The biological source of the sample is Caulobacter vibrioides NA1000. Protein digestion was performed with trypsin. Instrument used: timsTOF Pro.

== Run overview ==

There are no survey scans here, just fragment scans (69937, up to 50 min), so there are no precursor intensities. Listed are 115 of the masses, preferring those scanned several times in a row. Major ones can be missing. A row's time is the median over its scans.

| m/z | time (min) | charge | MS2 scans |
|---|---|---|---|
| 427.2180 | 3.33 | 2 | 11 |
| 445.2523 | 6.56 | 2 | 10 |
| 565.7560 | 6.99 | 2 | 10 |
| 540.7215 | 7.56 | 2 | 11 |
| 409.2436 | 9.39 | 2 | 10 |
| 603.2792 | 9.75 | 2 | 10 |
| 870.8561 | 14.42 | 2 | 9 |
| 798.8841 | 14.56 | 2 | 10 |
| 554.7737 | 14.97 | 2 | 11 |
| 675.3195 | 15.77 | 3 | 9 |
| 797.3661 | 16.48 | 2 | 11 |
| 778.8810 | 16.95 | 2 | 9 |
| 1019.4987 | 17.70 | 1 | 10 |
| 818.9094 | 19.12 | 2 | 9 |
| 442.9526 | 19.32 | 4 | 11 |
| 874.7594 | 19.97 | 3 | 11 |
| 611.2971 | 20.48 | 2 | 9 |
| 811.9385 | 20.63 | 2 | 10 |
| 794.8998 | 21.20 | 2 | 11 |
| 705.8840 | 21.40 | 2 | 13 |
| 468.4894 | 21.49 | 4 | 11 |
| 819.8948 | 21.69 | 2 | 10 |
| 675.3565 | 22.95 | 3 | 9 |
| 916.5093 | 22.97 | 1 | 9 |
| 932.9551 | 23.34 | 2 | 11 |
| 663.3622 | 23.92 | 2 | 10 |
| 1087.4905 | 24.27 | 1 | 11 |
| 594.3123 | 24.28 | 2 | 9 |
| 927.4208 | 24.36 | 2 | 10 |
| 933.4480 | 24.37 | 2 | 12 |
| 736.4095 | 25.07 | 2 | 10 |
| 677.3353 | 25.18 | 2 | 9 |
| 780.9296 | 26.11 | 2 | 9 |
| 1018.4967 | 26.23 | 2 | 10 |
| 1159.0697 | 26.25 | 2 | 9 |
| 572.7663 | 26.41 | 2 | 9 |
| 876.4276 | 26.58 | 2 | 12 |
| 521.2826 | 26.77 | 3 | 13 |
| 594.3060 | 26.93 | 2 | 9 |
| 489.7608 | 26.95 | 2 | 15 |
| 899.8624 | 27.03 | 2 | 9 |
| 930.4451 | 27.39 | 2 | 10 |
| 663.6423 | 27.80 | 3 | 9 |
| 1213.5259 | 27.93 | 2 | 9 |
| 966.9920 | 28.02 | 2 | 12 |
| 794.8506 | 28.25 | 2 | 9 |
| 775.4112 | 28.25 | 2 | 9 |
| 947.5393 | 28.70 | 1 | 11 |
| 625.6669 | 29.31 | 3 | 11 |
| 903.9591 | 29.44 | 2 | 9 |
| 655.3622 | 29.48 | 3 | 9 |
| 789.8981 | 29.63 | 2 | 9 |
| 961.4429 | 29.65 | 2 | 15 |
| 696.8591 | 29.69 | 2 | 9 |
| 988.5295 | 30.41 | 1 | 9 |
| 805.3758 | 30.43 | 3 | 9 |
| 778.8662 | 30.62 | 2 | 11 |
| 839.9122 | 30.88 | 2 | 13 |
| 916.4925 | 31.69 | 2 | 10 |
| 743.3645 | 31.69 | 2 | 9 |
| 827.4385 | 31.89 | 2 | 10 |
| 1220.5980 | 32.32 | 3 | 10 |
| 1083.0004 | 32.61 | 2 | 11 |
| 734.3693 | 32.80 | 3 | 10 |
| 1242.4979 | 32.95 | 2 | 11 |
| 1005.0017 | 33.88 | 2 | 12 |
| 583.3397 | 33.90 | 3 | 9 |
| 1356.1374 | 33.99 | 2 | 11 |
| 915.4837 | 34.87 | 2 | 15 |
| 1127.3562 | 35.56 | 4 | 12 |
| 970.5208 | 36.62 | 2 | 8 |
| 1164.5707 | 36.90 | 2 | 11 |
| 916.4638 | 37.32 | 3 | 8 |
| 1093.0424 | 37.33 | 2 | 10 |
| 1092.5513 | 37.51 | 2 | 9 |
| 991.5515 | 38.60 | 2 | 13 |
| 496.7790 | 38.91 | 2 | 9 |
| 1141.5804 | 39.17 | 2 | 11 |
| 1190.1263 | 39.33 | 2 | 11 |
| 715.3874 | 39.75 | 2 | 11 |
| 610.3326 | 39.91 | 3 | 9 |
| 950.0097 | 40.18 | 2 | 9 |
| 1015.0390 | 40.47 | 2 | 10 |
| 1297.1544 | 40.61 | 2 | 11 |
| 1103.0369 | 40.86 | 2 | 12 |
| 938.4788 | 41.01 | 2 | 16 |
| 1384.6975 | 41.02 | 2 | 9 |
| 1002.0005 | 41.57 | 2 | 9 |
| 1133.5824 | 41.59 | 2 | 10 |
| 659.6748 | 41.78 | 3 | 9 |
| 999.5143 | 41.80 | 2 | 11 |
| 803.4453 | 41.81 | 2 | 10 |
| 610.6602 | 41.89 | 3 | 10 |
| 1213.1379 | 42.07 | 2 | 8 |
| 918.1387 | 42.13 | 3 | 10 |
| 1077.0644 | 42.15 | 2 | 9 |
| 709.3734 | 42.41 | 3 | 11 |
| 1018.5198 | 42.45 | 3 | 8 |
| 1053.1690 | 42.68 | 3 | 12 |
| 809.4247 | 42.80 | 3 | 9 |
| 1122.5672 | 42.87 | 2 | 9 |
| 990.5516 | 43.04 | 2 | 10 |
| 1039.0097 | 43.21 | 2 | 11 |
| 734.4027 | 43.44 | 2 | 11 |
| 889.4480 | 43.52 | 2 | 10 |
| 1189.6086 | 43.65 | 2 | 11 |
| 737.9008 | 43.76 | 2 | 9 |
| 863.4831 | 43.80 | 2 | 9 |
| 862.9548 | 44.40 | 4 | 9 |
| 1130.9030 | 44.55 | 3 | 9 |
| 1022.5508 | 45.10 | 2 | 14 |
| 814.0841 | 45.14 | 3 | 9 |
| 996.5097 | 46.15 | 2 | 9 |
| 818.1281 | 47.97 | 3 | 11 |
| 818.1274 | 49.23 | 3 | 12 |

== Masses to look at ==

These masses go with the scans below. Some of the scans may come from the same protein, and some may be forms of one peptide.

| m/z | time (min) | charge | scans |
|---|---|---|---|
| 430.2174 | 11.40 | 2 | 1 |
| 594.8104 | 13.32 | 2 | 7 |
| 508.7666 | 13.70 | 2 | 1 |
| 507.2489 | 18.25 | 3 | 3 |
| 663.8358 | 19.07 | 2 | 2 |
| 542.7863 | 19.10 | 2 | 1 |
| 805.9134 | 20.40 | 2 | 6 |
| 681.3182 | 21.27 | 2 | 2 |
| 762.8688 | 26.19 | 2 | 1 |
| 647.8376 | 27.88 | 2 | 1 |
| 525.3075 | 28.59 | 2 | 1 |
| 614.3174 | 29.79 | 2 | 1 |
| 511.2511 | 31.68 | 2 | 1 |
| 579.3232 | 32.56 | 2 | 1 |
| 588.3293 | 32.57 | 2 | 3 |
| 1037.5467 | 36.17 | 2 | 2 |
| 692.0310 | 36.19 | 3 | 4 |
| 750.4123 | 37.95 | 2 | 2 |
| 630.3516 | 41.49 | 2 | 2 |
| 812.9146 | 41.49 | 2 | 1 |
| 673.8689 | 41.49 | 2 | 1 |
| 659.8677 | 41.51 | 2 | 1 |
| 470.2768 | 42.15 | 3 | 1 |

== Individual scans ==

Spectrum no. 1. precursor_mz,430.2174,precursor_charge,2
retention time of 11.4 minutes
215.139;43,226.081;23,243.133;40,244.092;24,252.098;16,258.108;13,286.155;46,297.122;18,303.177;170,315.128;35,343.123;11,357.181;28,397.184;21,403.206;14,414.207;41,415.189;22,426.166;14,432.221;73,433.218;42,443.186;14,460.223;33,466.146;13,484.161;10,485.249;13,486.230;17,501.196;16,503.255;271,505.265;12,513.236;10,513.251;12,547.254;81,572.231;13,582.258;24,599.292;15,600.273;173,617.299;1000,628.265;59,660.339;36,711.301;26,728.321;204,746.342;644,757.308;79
Peaks accounted for: 303.18 y3 +GAR; 432.22 y4 +E; 503.26 y5 +A; 617.30 y6 +N; 746.34 y7 +E; 243.13 b2 +IE; 357.18 b3 +N; 286.16 y3-17; 414.21 y4-18; 415.19 y4-17; 485.25 y5-18; 486.23 y5-17; 599.29 y6-18; 600.27 y6-17; 728.32 y7-18; 215.14 a2; 226.08 internal EN-18; 244.09 internal EN; 258.11 internal AEG; 315.13 internal ENA
Best candidate: IENAEGAR
Reliability: very strong

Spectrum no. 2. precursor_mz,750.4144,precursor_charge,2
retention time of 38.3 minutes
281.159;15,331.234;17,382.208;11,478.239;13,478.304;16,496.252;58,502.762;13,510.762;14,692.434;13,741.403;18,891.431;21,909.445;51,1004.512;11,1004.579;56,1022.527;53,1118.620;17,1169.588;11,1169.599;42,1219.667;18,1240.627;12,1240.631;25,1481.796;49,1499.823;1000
Peaks accounted for: nothing assigned
Best candidate: not identified

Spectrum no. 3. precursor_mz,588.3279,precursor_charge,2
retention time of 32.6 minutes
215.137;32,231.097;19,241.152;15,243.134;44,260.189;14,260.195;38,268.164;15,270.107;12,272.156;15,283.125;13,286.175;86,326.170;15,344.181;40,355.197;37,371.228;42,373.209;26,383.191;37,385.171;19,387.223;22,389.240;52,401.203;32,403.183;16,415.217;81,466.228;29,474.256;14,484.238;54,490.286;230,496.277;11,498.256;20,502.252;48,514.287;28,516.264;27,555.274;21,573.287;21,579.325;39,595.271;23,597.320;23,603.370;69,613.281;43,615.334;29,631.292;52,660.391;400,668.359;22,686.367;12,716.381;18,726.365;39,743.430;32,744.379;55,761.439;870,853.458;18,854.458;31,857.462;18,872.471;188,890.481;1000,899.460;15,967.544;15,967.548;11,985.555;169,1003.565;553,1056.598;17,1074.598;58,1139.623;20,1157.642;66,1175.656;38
Peaks accounted for: 260.20 y2 +LK; 389.24 y3 +E; 490.29 y4 +T; 603.37 y5 +I; 660.39 y6 +G; 761.44 y7 +T; 890.48 y8 +E; 1003.57 y9 +I; 1074.60 y10 +A; 286.18 b3 +TAI; 415.22 b4 +E; 516.26 b5 +T; 573.29 b6 +G; 686.37 b7 +I; 371.23 y3-18; 743.43 y7-18; 872.47 y8-18; 985.56 y9-18; 1056.60 y10-18; 268.16 b3-18; 498.26 b5-18; 555.27 b6-18; 668.36 b7-18; 387.22 a4; 579.33 p-18(2+); 1175.66 p; 215.14 internal IT; 231.10 internal ET; 243.13 internal IE; 326.17 internal IET-18; 344.18 internal IET; 373.21 internal TGIT; 401.20 internal IETG
Best candidate: TAIETGITELK
Reliability: very strong

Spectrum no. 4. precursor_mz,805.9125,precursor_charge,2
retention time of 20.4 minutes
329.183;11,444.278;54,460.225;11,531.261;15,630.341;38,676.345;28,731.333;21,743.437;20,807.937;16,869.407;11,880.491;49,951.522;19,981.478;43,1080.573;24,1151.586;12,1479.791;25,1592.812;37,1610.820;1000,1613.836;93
Peaks accounted for: 444.28 y4; 630.34 y6 +GE; 743.44 y7 +L; 880.49 y8 +H; 951.52 y9 +A; 1080.57 y10 +E; 1151.59 y11 +A; 676.35 y13(2+) +EA; 1479.79 y14 +K; 460.23 b4; 531.26 b5 +A; 731.33 b7 +EA; 981.48 b9 +HL; 1610.82 p; 329.18 internal KEA
Best candidate: MKEAAEAHLGEPVTK
Reliability: very strong

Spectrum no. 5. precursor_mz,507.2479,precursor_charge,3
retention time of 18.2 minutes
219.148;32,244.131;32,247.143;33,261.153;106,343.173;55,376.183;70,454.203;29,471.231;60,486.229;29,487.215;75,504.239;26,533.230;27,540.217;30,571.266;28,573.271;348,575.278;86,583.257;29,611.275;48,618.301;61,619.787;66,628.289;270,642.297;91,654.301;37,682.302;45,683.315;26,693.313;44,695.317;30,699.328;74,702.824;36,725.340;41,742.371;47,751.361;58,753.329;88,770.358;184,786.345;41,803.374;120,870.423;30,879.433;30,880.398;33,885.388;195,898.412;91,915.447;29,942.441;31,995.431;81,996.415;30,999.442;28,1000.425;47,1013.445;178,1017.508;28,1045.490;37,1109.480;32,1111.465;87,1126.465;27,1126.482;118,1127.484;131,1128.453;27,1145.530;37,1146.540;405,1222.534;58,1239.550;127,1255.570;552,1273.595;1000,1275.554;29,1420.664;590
Peaks accounted for: 261.15 y2 +NK; 376.18 y3 +D; 504.24 y4 +Q; 575.28 y5 +A; 803.37 y7 +PM; 1145.53 y10 +GER; 573.27 y10(2+); 1273.60 y11 +Q; 1420.66 y12 +F; 247.14 b2 +VF; 244.13 y2-17; 486.23 y4-18; 487.22 y4-17; 786.35 y7-17; 942.44 y8-17; 471.23 y8-18(2+); 628.29 y11-18(2+); 219.15 a2; 343.17 internal GER
Best candidate: VFQGERPMAQDNK
Reliability: very strong

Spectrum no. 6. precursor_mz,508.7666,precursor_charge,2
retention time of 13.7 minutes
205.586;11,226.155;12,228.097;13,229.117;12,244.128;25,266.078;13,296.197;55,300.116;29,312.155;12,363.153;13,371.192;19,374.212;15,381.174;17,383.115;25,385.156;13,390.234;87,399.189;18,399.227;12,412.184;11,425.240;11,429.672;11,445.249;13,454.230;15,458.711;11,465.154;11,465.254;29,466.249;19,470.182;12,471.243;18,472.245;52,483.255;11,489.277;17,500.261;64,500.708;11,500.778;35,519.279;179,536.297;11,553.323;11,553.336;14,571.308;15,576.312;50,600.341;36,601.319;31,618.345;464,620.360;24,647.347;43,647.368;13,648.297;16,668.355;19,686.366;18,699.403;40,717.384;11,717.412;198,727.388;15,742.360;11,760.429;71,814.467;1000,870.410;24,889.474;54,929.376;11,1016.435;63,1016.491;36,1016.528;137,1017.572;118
Peaks accounted for: 390.23 y3 +KDK; 519.28 y4 +E; 618.35 y5 +V; 717.41 y6 +V; 814.47 y7 +P; 465.25 y8(2+) +D; 300.12 b3 +SDP; 399.19 b4 +V; 870.41 b8; 244.13 y2-18; 600.34 y5-18; 601.32 y5-17; 699.40 y6-18; 399.23 y7-17(2+); 381.17 b4-18; 371.19 a4; 500.26 p-17(2+); 1016.53 p; 229.12 internal VE; 296.20 internal PVV; 312.16 internal DPV; 425.24 internal PVVE; 553.34 internal PVVEK
Best candidate: SDPVVEKDK
Reliability: very strong

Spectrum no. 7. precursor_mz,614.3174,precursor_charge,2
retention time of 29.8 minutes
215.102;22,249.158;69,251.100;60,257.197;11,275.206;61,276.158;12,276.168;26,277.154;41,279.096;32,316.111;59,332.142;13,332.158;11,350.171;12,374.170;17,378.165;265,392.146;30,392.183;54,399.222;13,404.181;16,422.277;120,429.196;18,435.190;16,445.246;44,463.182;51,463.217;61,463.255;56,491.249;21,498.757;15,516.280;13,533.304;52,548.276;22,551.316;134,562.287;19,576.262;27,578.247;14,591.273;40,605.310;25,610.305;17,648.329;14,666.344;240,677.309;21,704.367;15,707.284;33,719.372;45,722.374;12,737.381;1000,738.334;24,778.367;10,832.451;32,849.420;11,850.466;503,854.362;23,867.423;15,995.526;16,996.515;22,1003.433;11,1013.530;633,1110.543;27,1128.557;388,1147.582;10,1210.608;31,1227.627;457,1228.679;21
Peaks accounted for: 275.21 y2 +KK; 422.28 y3 +F; 551.32 y4 +E; 666.34 y5 +D; 737.38 y6 +A; 850.47 y7 +L; 1013.53 y8 +Y; 1128.56 y9 +D; 215.10 b2 +VD; 378.17 b3 +Y; 491.25 b4 +L; 562.29 b5 +A; 677.31 b6 +D; 257.20 y2-18; 533.30 y4-18; 648.33 y5-18; 719.37 y6-18; 832.45 y7-18; 995.53 y8-18; 498.76 y8-17(2+); 1110.54 y9-18; 350.17 a3; 463.26 a4; 605.31 p-18(2+); 1227.63 p; 249.16 internal YL-28; 251.10 internal DY-28; 276.17 internal FK; 277.15 internal YL; 279.10 internal DY; 316.11 internal ADE; 392.15 internal DEF; 392.18 internal DYL; 429.20 internal LADE; 463.18 internal ADEF; 463.22 internal DYLA
Best candidate: VDYLADEFKK
Reliability: very strong

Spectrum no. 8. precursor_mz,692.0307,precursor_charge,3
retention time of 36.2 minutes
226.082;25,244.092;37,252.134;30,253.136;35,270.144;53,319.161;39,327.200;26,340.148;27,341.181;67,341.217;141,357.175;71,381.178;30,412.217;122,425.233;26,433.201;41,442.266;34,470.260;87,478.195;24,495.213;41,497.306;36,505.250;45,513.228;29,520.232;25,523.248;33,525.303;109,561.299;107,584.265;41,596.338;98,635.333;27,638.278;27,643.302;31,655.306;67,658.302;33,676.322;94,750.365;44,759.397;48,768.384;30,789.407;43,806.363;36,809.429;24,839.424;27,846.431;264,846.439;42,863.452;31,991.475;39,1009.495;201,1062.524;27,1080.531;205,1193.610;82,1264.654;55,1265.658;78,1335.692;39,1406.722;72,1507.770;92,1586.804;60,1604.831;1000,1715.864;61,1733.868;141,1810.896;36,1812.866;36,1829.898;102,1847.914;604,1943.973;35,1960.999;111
Peaks accounted for: 319.16 y3 +DGK; 433.20 y4 +N; 561.30 y5 +K; 676.32 y6 +D; 789.41 y7 +L; 846.43 y8 +G; 1009.50 y9 +Y; 505.25 y9(2+); 1080.53 y10 +A; 1193.61 y11 +L; 1264.65 y12 +A; 1335.69 y13 +A; 1406.72 y14 +A; 1507.77 y15 +T; 1604.83 y16 +P; 1733.87 y17 +E; 1847.91 y18 +N; 1961.00 y19 +I; 341.22 b3 +IIN; 470.26 b4 +E; 991.48 y9-18; 1062.52 y10-18; 1586.80 y16-18; 1715.86 y17-18; 1829.90 y18-18; 1943.97 y19-17; 863.45 b9-18; 442.27 a4; 226.08 internal NE-18; 244.09 internal NE; 252.13 internal PTA-18; 270.14 internal PTA; 327.20 internal AAAL; 341.18 internal PTAA; 357.18 internal INE; 412.22 internal PTAAA; 525.30 internal PTAAAL; 1265.66 y12+i
Best candidate: IINEPTAAALAYGLDKNDGK
Reliability: very strong

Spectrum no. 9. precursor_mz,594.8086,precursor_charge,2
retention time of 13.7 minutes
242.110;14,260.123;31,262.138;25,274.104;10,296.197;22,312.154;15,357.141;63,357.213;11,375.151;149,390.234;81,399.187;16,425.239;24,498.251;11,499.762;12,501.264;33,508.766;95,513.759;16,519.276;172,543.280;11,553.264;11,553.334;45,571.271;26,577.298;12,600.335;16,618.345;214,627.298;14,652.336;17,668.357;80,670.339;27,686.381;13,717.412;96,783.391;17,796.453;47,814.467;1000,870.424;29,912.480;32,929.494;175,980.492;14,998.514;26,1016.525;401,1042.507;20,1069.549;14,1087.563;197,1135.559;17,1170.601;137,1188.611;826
Relative to scan 6, the neutral mass is about 172.08 Da heavier. Shared peaks include scan 6's y3, y4, y5, y6 and y7. Moved by the same mass: scan 6's b4 to 571.27 (b6 here), b8 to 1042.51 (b10 here).
Peaks accounted for: 262.14 y2 +DK; 390.23 y3 +K; 519.28 y4 +E; 618.35 y5 +V; 717.41 y6 +V; 814.47 y7 +P; 929.49 y8 +D; 1016.53 y9 +S; 508.77 y9(2+); 1087.56 y10 +A; 260.12 b3 +TAS; 375.15 b4 +D; 571.27 b6 +PV; 670.34 b7 +V; 1042.51 b10 +EKD; 501.26 y4-18; 600.34 y5-18; 796.45 y7-18; 998.51 y9-18; 499.76 y9-18(2+); 1069.55 y10-18; 242.11 b3-18; 357.14 b4-18; 553.26 b6-18; 652.34 b7-18; 543.28 a6; 1188.61 p; 274.10 internal ASD; 296.20 internal PVV; 312.15 internal DPV; 357.21 internal VEK; 399.19 internal SDPV; 425.24 internal PVVE; 553.33 internal PVVEK; 668.36 internal PVVEKD
Best candidate: TASDPVVEKDK
Reliability: very strong

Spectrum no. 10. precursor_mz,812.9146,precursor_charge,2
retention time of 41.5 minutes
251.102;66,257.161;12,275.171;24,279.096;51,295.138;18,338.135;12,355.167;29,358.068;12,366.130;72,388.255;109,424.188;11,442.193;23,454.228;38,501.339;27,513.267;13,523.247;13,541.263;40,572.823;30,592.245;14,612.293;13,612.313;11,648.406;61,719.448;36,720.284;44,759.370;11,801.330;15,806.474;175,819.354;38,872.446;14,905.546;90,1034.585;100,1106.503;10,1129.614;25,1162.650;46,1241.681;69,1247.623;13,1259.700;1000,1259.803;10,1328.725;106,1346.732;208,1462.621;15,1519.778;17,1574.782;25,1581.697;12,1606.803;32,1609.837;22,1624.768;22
Peaks accounted for: 275.17 y2 +QK; 388.26 y3 +L; 501.34 y4 +I; 648.41 y5 +F; 719.45 y6 +A; 806.47 y7 +S; 905.55 y8 +V; 1034.59 y9 +E; 1162.65 y10 +Q; 1259.70 y11 +P; 1346.73 y12 +S; 279.10 b2 +DY; 366.13 b3 +S; 720.28 b6 +PQE; 819.35 b7 +V; 257.16 y2-18; 572.82 y10-18(2+); 1241.68 y11-18; 1328.73 y12-18; 801.33 b7-18; 251.10 a2; 338.14 a3; 442.19 internal SPQE; 454.23 internal PQEV; 541.26 internal PQEVS
Best candidate: DYSPQEVSAFILQK
Reliability: very strong

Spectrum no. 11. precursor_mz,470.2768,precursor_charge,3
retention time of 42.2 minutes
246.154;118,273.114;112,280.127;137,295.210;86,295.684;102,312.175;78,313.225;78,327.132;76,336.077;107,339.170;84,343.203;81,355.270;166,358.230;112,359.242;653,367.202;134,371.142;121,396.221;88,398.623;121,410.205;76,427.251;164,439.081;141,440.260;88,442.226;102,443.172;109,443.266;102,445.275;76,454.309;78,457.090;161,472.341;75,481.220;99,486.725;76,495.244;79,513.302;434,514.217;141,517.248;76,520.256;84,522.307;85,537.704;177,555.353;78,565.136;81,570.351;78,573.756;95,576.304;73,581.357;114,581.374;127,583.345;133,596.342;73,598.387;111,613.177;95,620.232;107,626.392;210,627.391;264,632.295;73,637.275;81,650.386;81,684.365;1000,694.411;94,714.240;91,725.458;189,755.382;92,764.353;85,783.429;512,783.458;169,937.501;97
Peaks accounted for: 246.15 y2 +AR; 359.24 y3 +I; 684.37 y6 +DD(-18.01)L; 783.43 y7 +V; 313.23 b3 +AKL; 513.30 b5 +EA; 626.39 b6 +L; 725.46 b7 +V; 937.50 b9 +DD(-18.01); 596.34 y11-18(2+); 295.21 b3-18
Best candidate: AKLEALVDD(-18.01)LIAR
Reliability: weak
Runners-up: AKLEALVD(-18.01)DLIAR, weak
The fragments leave the site open.

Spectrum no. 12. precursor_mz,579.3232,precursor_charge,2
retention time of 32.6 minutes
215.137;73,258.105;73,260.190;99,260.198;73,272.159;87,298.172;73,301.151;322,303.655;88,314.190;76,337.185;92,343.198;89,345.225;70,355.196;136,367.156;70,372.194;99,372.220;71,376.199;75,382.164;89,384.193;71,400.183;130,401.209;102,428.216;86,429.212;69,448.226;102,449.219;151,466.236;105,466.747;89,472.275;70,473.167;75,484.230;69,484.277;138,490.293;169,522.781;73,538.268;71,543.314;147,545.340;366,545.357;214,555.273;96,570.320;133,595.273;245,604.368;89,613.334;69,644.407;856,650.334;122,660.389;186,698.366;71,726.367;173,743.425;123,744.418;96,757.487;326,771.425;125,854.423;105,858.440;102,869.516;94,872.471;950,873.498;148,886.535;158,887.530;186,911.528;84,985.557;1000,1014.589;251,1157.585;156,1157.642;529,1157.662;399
Compared with scan 3, the neutral mass is about 18.01 Da lighter. The peaks in common include that scan's y2, y4 and y6. Moved by the same mass: scan 3's b6 to 555.27, y7 to 743.43, y8 to 872.47, y9 to 985.56.
Peaks accounted for: 260.20 y2 +LK; 490.29 y4 +TE; 660.39 y6 +GI; 743.43 y7 +T(-18.01); 372.22 y7(2+); 872.47 y8 +E; 985.56 y9 +I; 555.27 b6; 472.28 y4-18; 484.28 y9-18(2+); 570.32 p-18(2+); 1157.64 p; 272.16 internal GIT; 355.20 internal T(-18.01)GIT
Best candidate: TAIET(-18.01)GITELK
Reliability: strong

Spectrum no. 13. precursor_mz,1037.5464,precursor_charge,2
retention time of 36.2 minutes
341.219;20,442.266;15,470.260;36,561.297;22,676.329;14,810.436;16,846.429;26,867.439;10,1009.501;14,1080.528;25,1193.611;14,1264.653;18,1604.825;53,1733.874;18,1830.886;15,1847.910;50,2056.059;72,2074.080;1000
Same neutral mass as scan 8, in a different charge state and at about the same time. Shared peaks include that scan's y8, y9, y10, y11, y12, y16, y17 and y18.
Peaks accounted for: 561.30 y5; 676.33 y6 +D; 846.43 y8 +GL; 1009.50 y9 +Y; 1080.53 y10 +A; 1193.61 y11 +L; 1264.65 y12 +A; 1604.83 y16; 1733.87 y17 +E; 867.44 y17(2+); 1847.91 y18 +N; 341.22 b3 +IIN; 470.26 b4 +E; 810.44 b8; 1830.89 y18-17; 442.27 a4; 2074.08 p
Best candidate: IINEPTAAALAYGLDKNDGK
Reliability: very strong

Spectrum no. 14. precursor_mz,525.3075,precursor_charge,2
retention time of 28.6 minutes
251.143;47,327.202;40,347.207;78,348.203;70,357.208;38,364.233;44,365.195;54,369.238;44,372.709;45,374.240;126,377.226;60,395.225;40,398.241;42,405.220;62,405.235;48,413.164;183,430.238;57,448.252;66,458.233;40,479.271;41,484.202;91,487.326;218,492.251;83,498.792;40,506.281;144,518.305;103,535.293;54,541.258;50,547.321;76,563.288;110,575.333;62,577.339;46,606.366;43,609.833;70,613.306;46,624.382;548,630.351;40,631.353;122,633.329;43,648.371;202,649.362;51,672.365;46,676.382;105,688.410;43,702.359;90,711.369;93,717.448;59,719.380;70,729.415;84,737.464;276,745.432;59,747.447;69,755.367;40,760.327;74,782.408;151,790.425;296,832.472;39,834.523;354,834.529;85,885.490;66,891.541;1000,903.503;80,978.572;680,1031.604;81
Peaks accounted for: 374.24 y3 +NIK; 487.33 y4 +L; 624.38 y5 +H; 737.46 y6 +L; 369.24 y6(2+); 834.52 y7 +P; 891.54 y8 +G; 978.57 y9 +S; 563.29 b6; 676.38 b7 +L; 790.43 b8 +N; 903.50 b9 +I; 357.21 y3-17; 885.49 b9-18; 348.20 internal PLH; 364.23 internal LHL; 365.20 internal HLN; 575.33 internal PLHLN; 688.41 internal PLHLNI
Best candidate: ASGPLHLNIK
Reliability: very strong

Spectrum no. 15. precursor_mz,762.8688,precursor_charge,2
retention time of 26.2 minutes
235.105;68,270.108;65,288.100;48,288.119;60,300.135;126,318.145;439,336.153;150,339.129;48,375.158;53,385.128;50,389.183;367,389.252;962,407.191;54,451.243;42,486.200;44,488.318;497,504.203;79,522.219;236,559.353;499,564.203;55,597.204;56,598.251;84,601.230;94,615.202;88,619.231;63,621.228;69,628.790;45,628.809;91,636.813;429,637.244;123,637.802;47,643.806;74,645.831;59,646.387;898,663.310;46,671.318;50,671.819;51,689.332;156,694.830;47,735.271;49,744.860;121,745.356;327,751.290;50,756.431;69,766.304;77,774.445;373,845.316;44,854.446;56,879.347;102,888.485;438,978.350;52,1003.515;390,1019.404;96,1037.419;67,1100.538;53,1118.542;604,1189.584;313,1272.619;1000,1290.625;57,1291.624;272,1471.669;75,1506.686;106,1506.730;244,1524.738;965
Peaks accounted for: 389.25 y3 +TIR; 488.32 y4 +V; 559.35 y5 +A; 646.39 y6 +S; 774.45 y7 +Q; 888.49 y8 +N; 1003.52 y9 +D; 1118.54 y10 +D; 1189.58 y11 +A; 1290.63 y12 +T; 689.33 y13(2+) +S; 235.11 b2 +FS; 336.15 b3 +T; 407.19 b4 +A; 522.22 b5 +D; 637.24 b6 +D; 751.29 b7 +N; 879.35 b8 +Q; 1037.42 b10 +SA; 756.43 y7-18; 1100.54 y10-18; 1272.62 y12-18; 636.81 y12-18(2+); 318.15 b3-18; 389.18 b4-18; 504.20 b5-18; 619.23 b6-18; 1019.40 b10-18; 270.11 internal TAD-18; 288.12 internal TAD
Best candidate: FSTADDNQSAVTIR
Reliability: very strong

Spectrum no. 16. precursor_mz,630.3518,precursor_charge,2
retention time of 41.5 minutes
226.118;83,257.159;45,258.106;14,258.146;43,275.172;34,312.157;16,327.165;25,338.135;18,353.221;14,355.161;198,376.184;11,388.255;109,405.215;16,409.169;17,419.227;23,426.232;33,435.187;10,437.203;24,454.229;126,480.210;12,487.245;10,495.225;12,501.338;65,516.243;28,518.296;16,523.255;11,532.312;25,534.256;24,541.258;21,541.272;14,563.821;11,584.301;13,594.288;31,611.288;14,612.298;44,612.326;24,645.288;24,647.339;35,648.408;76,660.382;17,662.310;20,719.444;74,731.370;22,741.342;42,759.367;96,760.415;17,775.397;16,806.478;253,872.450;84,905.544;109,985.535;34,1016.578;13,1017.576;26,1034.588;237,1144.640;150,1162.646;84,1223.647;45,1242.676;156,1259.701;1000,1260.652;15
Against scan 10, this peptide measures about 365.13 Da lighter. The peaks in common include scan 10's y3, y4, y5, y6, y7, y8, y9 and y10. Moved by the same mass: scan 10's b6 to 355.16 (b3 here), b7 to 454.23 (b4 here).
Peaks accounted for: 275.17 y2 +QK; 388.26 y3 +L; 501.34 y4 +I; 648.41 y5 +F; 719.44 y6 +A; 806.48 y7 +S; 905.54 y8 +V; 1034.59 y9 +E; 1162.65 y10 +Q; 226.12 b2 +PQ; 355.16 b3 +E; 454.23 b4 +V; 541.26 b5 +S; 612.30 b6 +A; 759.37 b7 +F; 872.45 b8 +I; 985.54 b9 +L; 257.16 y2-18; 258.15 y2-17; 1016.58 y9-18; 1144.64 y10-18; 338.14 b3-17; 437.20 b4-17; 523.26 b5-18; 594.29 b6-18; 327.17 a3; 426.23 a4; 584.30 a6; 731.37 a7; 1259.70 p; 258.11 internal QE; 405.22 internal VSAF; 419.23 internal SAFI
Best candidate: PQEVSAFILQK
Reliability: very strong

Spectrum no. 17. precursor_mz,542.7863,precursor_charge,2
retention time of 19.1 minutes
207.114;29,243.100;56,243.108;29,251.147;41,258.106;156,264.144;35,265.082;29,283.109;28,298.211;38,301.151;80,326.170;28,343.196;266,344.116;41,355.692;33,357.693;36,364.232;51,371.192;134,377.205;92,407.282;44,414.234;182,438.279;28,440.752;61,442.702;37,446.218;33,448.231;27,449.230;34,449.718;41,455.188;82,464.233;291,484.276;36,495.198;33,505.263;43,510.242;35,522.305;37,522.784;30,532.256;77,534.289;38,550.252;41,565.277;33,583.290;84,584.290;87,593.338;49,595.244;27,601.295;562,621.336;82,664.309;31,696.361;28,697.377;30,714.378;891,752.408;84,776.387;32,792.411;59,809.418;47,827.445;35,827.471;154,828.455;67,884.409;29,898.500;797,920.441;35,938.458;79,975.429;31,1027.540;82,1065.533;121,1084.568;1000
Peaks accounted for: 377.21 y3 +TEK; 464.23 y4 +S; 601.30 y5 +H; 301.15 y5(2+); 714.38 y6 +L; 357.69 y6(2+); 414.23 y7(2+) +I; 898.50 y8 +A; 1027.54 y9 +E; 258.11 b3 +GEA; 371.19 b4 +I; 484.28 b5 +L; 621.34 b6 +H; 809.42 b8 +ST; 938.46 b9 +E; 696.36 y6-18; 440.75 y8-18(2+); 920.44 b9-18; 343.20 a4; 593.34 a6; 1084.57 p; 298.21 internal AIL; 364.23 internal ILH; 455.19 internal HSTE
Best candidate: GEAILHSTEK
Reliability: very strong

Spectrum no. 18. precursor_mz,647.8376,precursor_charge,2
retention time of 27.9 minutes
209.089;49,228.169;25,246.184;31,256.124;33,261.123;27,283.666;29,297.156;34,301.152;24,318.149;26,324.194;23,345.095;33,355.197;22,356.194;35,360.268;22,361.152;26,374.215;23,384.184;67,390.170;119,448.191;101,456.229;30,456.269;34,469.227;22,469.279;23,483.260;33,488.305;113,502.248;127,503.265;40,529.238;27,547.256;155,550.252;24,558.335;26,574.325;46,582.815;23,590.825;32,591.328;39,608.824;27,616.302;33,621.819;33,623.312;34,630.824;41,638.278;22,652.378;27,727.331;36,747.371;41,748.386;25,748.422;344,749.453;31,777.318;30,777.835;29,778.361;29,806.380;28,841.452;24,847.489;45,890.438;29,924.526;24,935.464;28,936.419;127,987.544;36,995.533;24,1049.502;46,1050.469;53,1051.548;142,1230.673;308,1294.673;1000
Peaks accounted for: 246.18 y2 +VK; 488.31 y4 +EI; 748.42 y6 +PY; 847.49 y7 +V; 1051.55 y9 +GM(+15.99); 301.15 b3 +DKG; 448.19 b4 +M(+15.99); 547.26 b5 +V; 936.42 b8 +PYE; 1049.50 b9 +I; 228.17 y2-18; 483.26 b5-64; 529.24 b5-18; 1294.67 p; 390.17 internal PYE
Best candidate: DKGM(+15.99)VPYEIVK
Reliability: very strong

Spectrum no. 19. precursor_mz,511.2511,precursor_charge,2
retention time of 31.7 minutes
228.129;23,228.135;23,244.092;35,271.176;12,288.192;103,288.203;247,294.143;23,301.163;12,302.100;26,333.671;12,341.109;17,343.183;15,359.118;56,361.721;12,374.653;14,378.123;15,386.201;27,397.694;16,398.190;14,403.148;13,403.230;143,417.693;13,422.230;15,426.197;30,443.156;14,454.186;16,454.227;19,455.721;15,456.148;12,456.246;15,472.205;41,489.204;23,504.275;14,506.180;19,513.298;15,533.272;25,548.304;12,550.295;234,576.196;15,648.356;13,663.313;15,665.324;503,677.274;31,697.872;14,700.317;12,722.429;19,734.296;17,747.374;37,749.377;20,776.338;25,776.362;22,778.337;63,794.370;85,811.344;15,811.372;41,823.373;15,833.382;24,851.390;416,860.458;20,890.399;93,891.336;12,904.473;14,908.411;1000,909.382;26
Peaks accounted for: 288.20 y2 +LR; 403.23 y3 +D; 550.30 y4 +F; 665.32 y5 +D; 794.37 y6 +E; 397.69 y6(2+); 851.39 y7 +G; 426.20 y7(2+); 908.41 y8 +G; 228.14 b3 +LGG; 472.21 b5 +ED; 734.30 b7 +FD; 271.18 y2-17; 386.20 y3-17; 533.27 y4-17; 776.36 y6-18; 833.38 y7-18; 417.69 y7-17(2+); 890.40 y8-18; 454.19 b5-18; 244.09 internal GGE; 302.10 internal GED; 359.12 internal GGED
Best candidate: LGGEDFDLR
Reliability: very strong

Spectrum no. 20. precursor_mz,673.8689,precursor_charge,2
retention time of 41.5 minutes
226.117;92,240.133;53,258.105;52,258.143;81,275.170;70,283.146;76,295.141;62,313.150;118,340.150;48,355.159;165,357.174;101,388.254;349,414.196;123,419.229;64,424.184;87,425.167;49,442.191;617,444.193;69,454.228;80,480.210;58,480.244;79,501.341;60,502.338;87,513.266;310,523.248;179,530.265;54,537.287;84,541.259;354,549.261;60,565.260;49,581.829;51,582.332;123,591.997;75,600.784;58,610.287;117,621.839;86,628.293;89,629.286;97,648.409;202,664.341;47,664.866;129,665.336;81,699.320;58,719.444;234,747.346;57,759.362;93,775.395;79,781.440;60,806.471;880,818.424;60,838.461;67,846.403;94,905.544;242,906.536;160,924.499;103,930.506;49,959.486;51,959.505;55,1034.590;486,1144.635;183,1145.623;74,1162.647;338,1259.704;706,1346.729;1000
Compared with scan 16, this peptide measures about 87.03 Da heavier. Shared peaks include scan 16's y3, y4, y5, y6, y7, y8, y9 and y10. Shifted by that mass: that scan's b2 to 313.15 (b3 here), b3 to 442.19 (b4 here), b4 to 541.26 (b5 here), b5 to 628.29 (b6 here), b6 to 699.32 (b7 here).
Peaks accounted for: 275.17 y2 +QK; 388.25 y3 +L; 501.34 y4 +I; 648.41 y5 +F; 719.44 y6 +A; 806.47 y7 +S; 905.54 y8 +V; 1034.59 y9 +E; 1162.65 y10 +Q; 581.83 y10(2+); 1259.70 y11 +P; 313.15 b3 +SPQ; 442.19 b4 +E; 541.26 b5 +V; 628.29 b6 +S; 699.32 b7 +A; 846.40 b8 +F; 959.49 b9 +I; 258.14 y2-17; 1144.64 y10-18; 1145.62 y10-17; 621.84 y11-17(2+); 295.14 b3-18; 424.18 b4-18; 425.17 b4-17; 523.25 b5-18; 610.29 b6-18; 414.20 a4; 513.27 a5; 664.87 p-18(2+); 1346.73 p; 226.12 internal PQ; 355.16 internal PQE; 357.17 internal QEV; 419.23 internal SAFI; 454.23 internal PQEV
Best candidate: SPQEVSAFILQK
Reliability: very strong

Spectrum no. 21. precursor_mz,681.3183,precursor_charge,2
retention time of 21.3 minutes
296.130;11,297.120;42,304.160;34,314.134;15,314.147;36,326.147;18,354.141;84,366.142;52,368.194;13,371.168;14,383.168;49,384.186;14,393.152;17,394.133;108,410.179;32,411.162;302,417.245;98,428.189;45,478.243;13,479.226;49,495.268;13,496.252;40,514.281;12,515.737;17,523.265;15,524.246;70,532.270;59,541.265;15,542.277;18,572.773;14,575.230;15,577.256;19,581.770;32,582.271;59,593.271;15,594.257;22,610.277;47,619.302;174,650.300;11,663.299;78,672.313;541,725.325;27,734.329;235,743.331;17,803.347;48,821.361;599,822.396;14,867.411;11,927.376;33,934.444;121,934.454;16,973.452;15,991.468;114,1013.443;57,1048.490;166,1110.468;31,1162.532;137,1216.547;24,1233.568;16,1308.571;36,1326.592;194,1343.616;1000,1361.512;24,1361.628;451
Peaks accounted for: 304.16 y2 +ER; 417.25 y3 +I; 532.27 y4 +D; 619.30 y5 +S; 734.33 y6 +D; 821.36 y7 +S; 934.44 y8 +L; 991.47 y9 +G; 1048.49 y10 +G; 1162.53 y11 +N; 581.77 y11(2+); 1233.57 y12 +A; 314.15 b3 +QAN; 371.17 b4 +G; 428.19 b5 +G; 743.33 b8 +LSD; 803.35 y7-18; 973.45 y9-18; 515.74 y10-18(2+); 1216.55 y12-17; 297.12 b3-17; 354.14 b4-17; 410.18 b5-18; 411.16 b5-17; 523.27 b6-18; 524.25 b6-17; 725.33 b8-18; 927.38 b10-18; 672.31 p-18(2+); 1361.63 p
Best candidate: QANGGLSDSDIER
Reliability: very strong

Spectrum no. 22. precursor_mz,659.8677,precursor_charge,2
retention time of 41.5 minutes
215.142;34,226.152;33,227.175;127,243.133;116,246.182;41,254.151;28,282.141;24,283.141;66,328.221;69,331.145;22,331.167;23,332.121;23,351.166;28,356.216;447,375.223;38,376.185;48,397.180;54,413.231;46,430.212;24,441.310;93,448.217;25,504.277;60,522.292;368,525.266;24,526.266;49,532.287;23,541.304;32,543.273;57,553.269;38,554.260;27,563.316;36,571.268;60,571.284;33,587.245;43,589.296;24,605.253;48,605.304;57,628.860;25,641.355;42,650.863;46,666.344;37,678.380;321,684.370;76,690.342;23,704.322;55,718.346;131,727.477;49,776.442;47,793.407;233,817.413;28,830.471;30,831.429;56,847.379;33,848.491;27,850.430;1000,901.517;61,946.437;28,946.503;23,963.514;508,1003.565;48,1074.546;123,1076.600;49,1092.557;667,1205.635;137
Peaks accounted for: 246.18 y2 +VK; 375.22 y3 +E; 522.29 y4 +F; 678.38 y6 +GV; 793.41 y7 +D; 850.43 y8 +G; 963.51 y9 +I; 1092.56 y10 +E; 1205.64 y11 +L; 227.18 b2 +IL; 356.22 b3 +E; 641.36 b6 +IGD; 504.28 y4-18; 1074.55 y10-18; 328.22 a3; 650.86 p-18(2+); 243.13 internal LE; 376.19 internal VFE
Best candidate: ILEIGDGVFEVK
Reliability: very strong

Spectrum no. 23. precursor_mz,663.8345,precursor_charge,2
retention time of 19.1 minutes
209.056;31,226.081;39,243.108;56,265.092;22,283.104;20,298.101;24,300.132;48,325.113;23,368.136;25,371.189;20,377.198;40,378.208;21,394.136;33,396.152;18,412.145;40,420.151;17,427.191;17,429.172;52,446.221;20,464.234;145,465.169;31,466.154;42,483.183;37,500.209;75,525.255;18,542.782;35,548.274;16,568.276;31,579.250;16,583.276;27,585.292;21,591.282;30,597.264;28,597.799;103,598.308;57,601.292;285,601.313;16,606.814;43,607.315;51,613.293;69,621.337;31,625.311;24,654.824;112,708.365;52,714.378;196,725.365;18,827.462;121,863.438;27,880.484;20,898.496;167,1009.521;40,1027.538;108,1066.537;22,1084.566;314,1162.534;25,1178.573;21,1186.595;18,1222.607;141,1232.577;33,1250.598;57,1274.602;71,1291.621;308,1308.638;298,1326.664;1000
Against scan 17, the neutral mass is about 242.10 Da heavier. Recurring here: scan 17's y3, y4, y5, y6, y8 and y9. Moved by the same mass: scan 17's b3 to 500.21 (b5 here), b4 to 613.29 (b6 here), b6 to 863.44 (b8 here).
Peaks accounted for: 377.20 y3 +TEK; 464.23 y4 +S; 601.29 y5 +H; 714.38 y6 +L; 827.46 y7 +I; 898.50 y8 +A; 1027.54 y9 +E; 1084.57 y10 +G; 542.78 y10(2+); 606.81 y11(2+) +Q; 243.11 b2 +NQ; 300.13 b3 +G; 429.17 b4 +E; 500.21 b5 +A; 613.29 b6 +I; 863.44 b8 +LH; 446.22 y4-18; 583.28 y5-18; 880.48 y8-18; 1009.52 y9-18; 226.08 b2-17; 283.10 b3-17; 412.15 b4-17; 483.18 b5-17; 708.37 b7-18; 1162.53 b11-18; 654.82 p-18(2+); 1326.66 p; 371.19 internal GEAI; 607.32 y11(2+)+i
Best candidate: NQGEAILHSTEK
Reliability: very strong

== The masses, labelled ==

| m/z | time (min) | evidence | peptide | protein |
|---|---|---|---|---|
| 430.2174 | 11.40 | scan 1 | IENAEGAR | dnaK |
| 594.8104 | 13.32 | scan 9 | TASDPVVEKDK | dnaK |
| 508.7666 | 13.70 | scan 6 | SDPVVEKDK | dnaK |
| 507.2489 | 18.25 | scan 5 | VFQGERPMAQDNK | dnaK |
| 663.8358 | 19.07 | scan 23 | NQGEAILHSTEK | dnaK |
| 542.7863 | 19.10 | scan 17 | GEAILHSTEK | dnaK |
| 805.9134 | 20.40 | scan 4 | MKEAAEAHLGEPVTK | dnaK |
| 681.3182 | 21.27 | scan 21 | QANGGLSDSDIER | dnaK |
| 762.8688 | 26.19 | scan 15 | FSTADDNQSAVTIR | dnaK |
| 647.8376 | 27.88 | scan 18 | DKGM(+15.99)VPYEIVK | dnaK |
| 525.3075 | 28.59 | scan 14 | ASGPLHLNIK | dnaK |
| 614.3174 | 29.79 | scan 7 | VDYLADEFKK | dnaK |
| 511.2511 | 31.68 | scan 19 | LGGEDFDLR | dnaK |
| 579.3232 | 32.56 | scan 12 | TAIET(-18.01)GITELK | dnaK |
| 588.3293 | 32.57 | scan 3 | TAIETGITELK | dnaK |
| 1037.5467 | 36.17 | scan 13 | IINEPTAAALAYGLDKNDGK | dnaK |
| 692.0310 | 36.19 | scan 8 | IINEPTAAALAYGLDKNDGK | dnaK |
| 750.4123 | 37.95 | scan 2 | unknown | - |
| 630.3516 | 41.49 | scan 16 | PQEVSAFILQK | dnaK |
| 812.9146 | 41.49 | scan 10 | DYSPQEVSAFILQK | dnaK |
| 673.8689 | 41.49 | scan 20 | SPQEVSAFILQK | dnaK |
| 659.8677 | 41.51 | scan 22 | ILEIGDGVFEVK | dnaK |
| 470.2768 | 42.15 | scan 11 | AKLEALVDD(-18.01)LIAR (site uncertain) | dnaK |

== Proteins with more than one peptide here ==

- Scans 1, 3, 4, 5, 6, 7, 8, 9, 10, 11, 12, 13, 14, 15, 16, 17, 18, 19, 20, 21, 22 and 23: 20 peptides of Chaperone protein DnaK (dnaK, P20442). These scans cover residues 27-34, 76-95, 109-137, 168-187, 203-214, 222-230, 232-241, 285-294, 298-310, 421-447, 497-509, 532-543 and 558-568 of its 631 residues.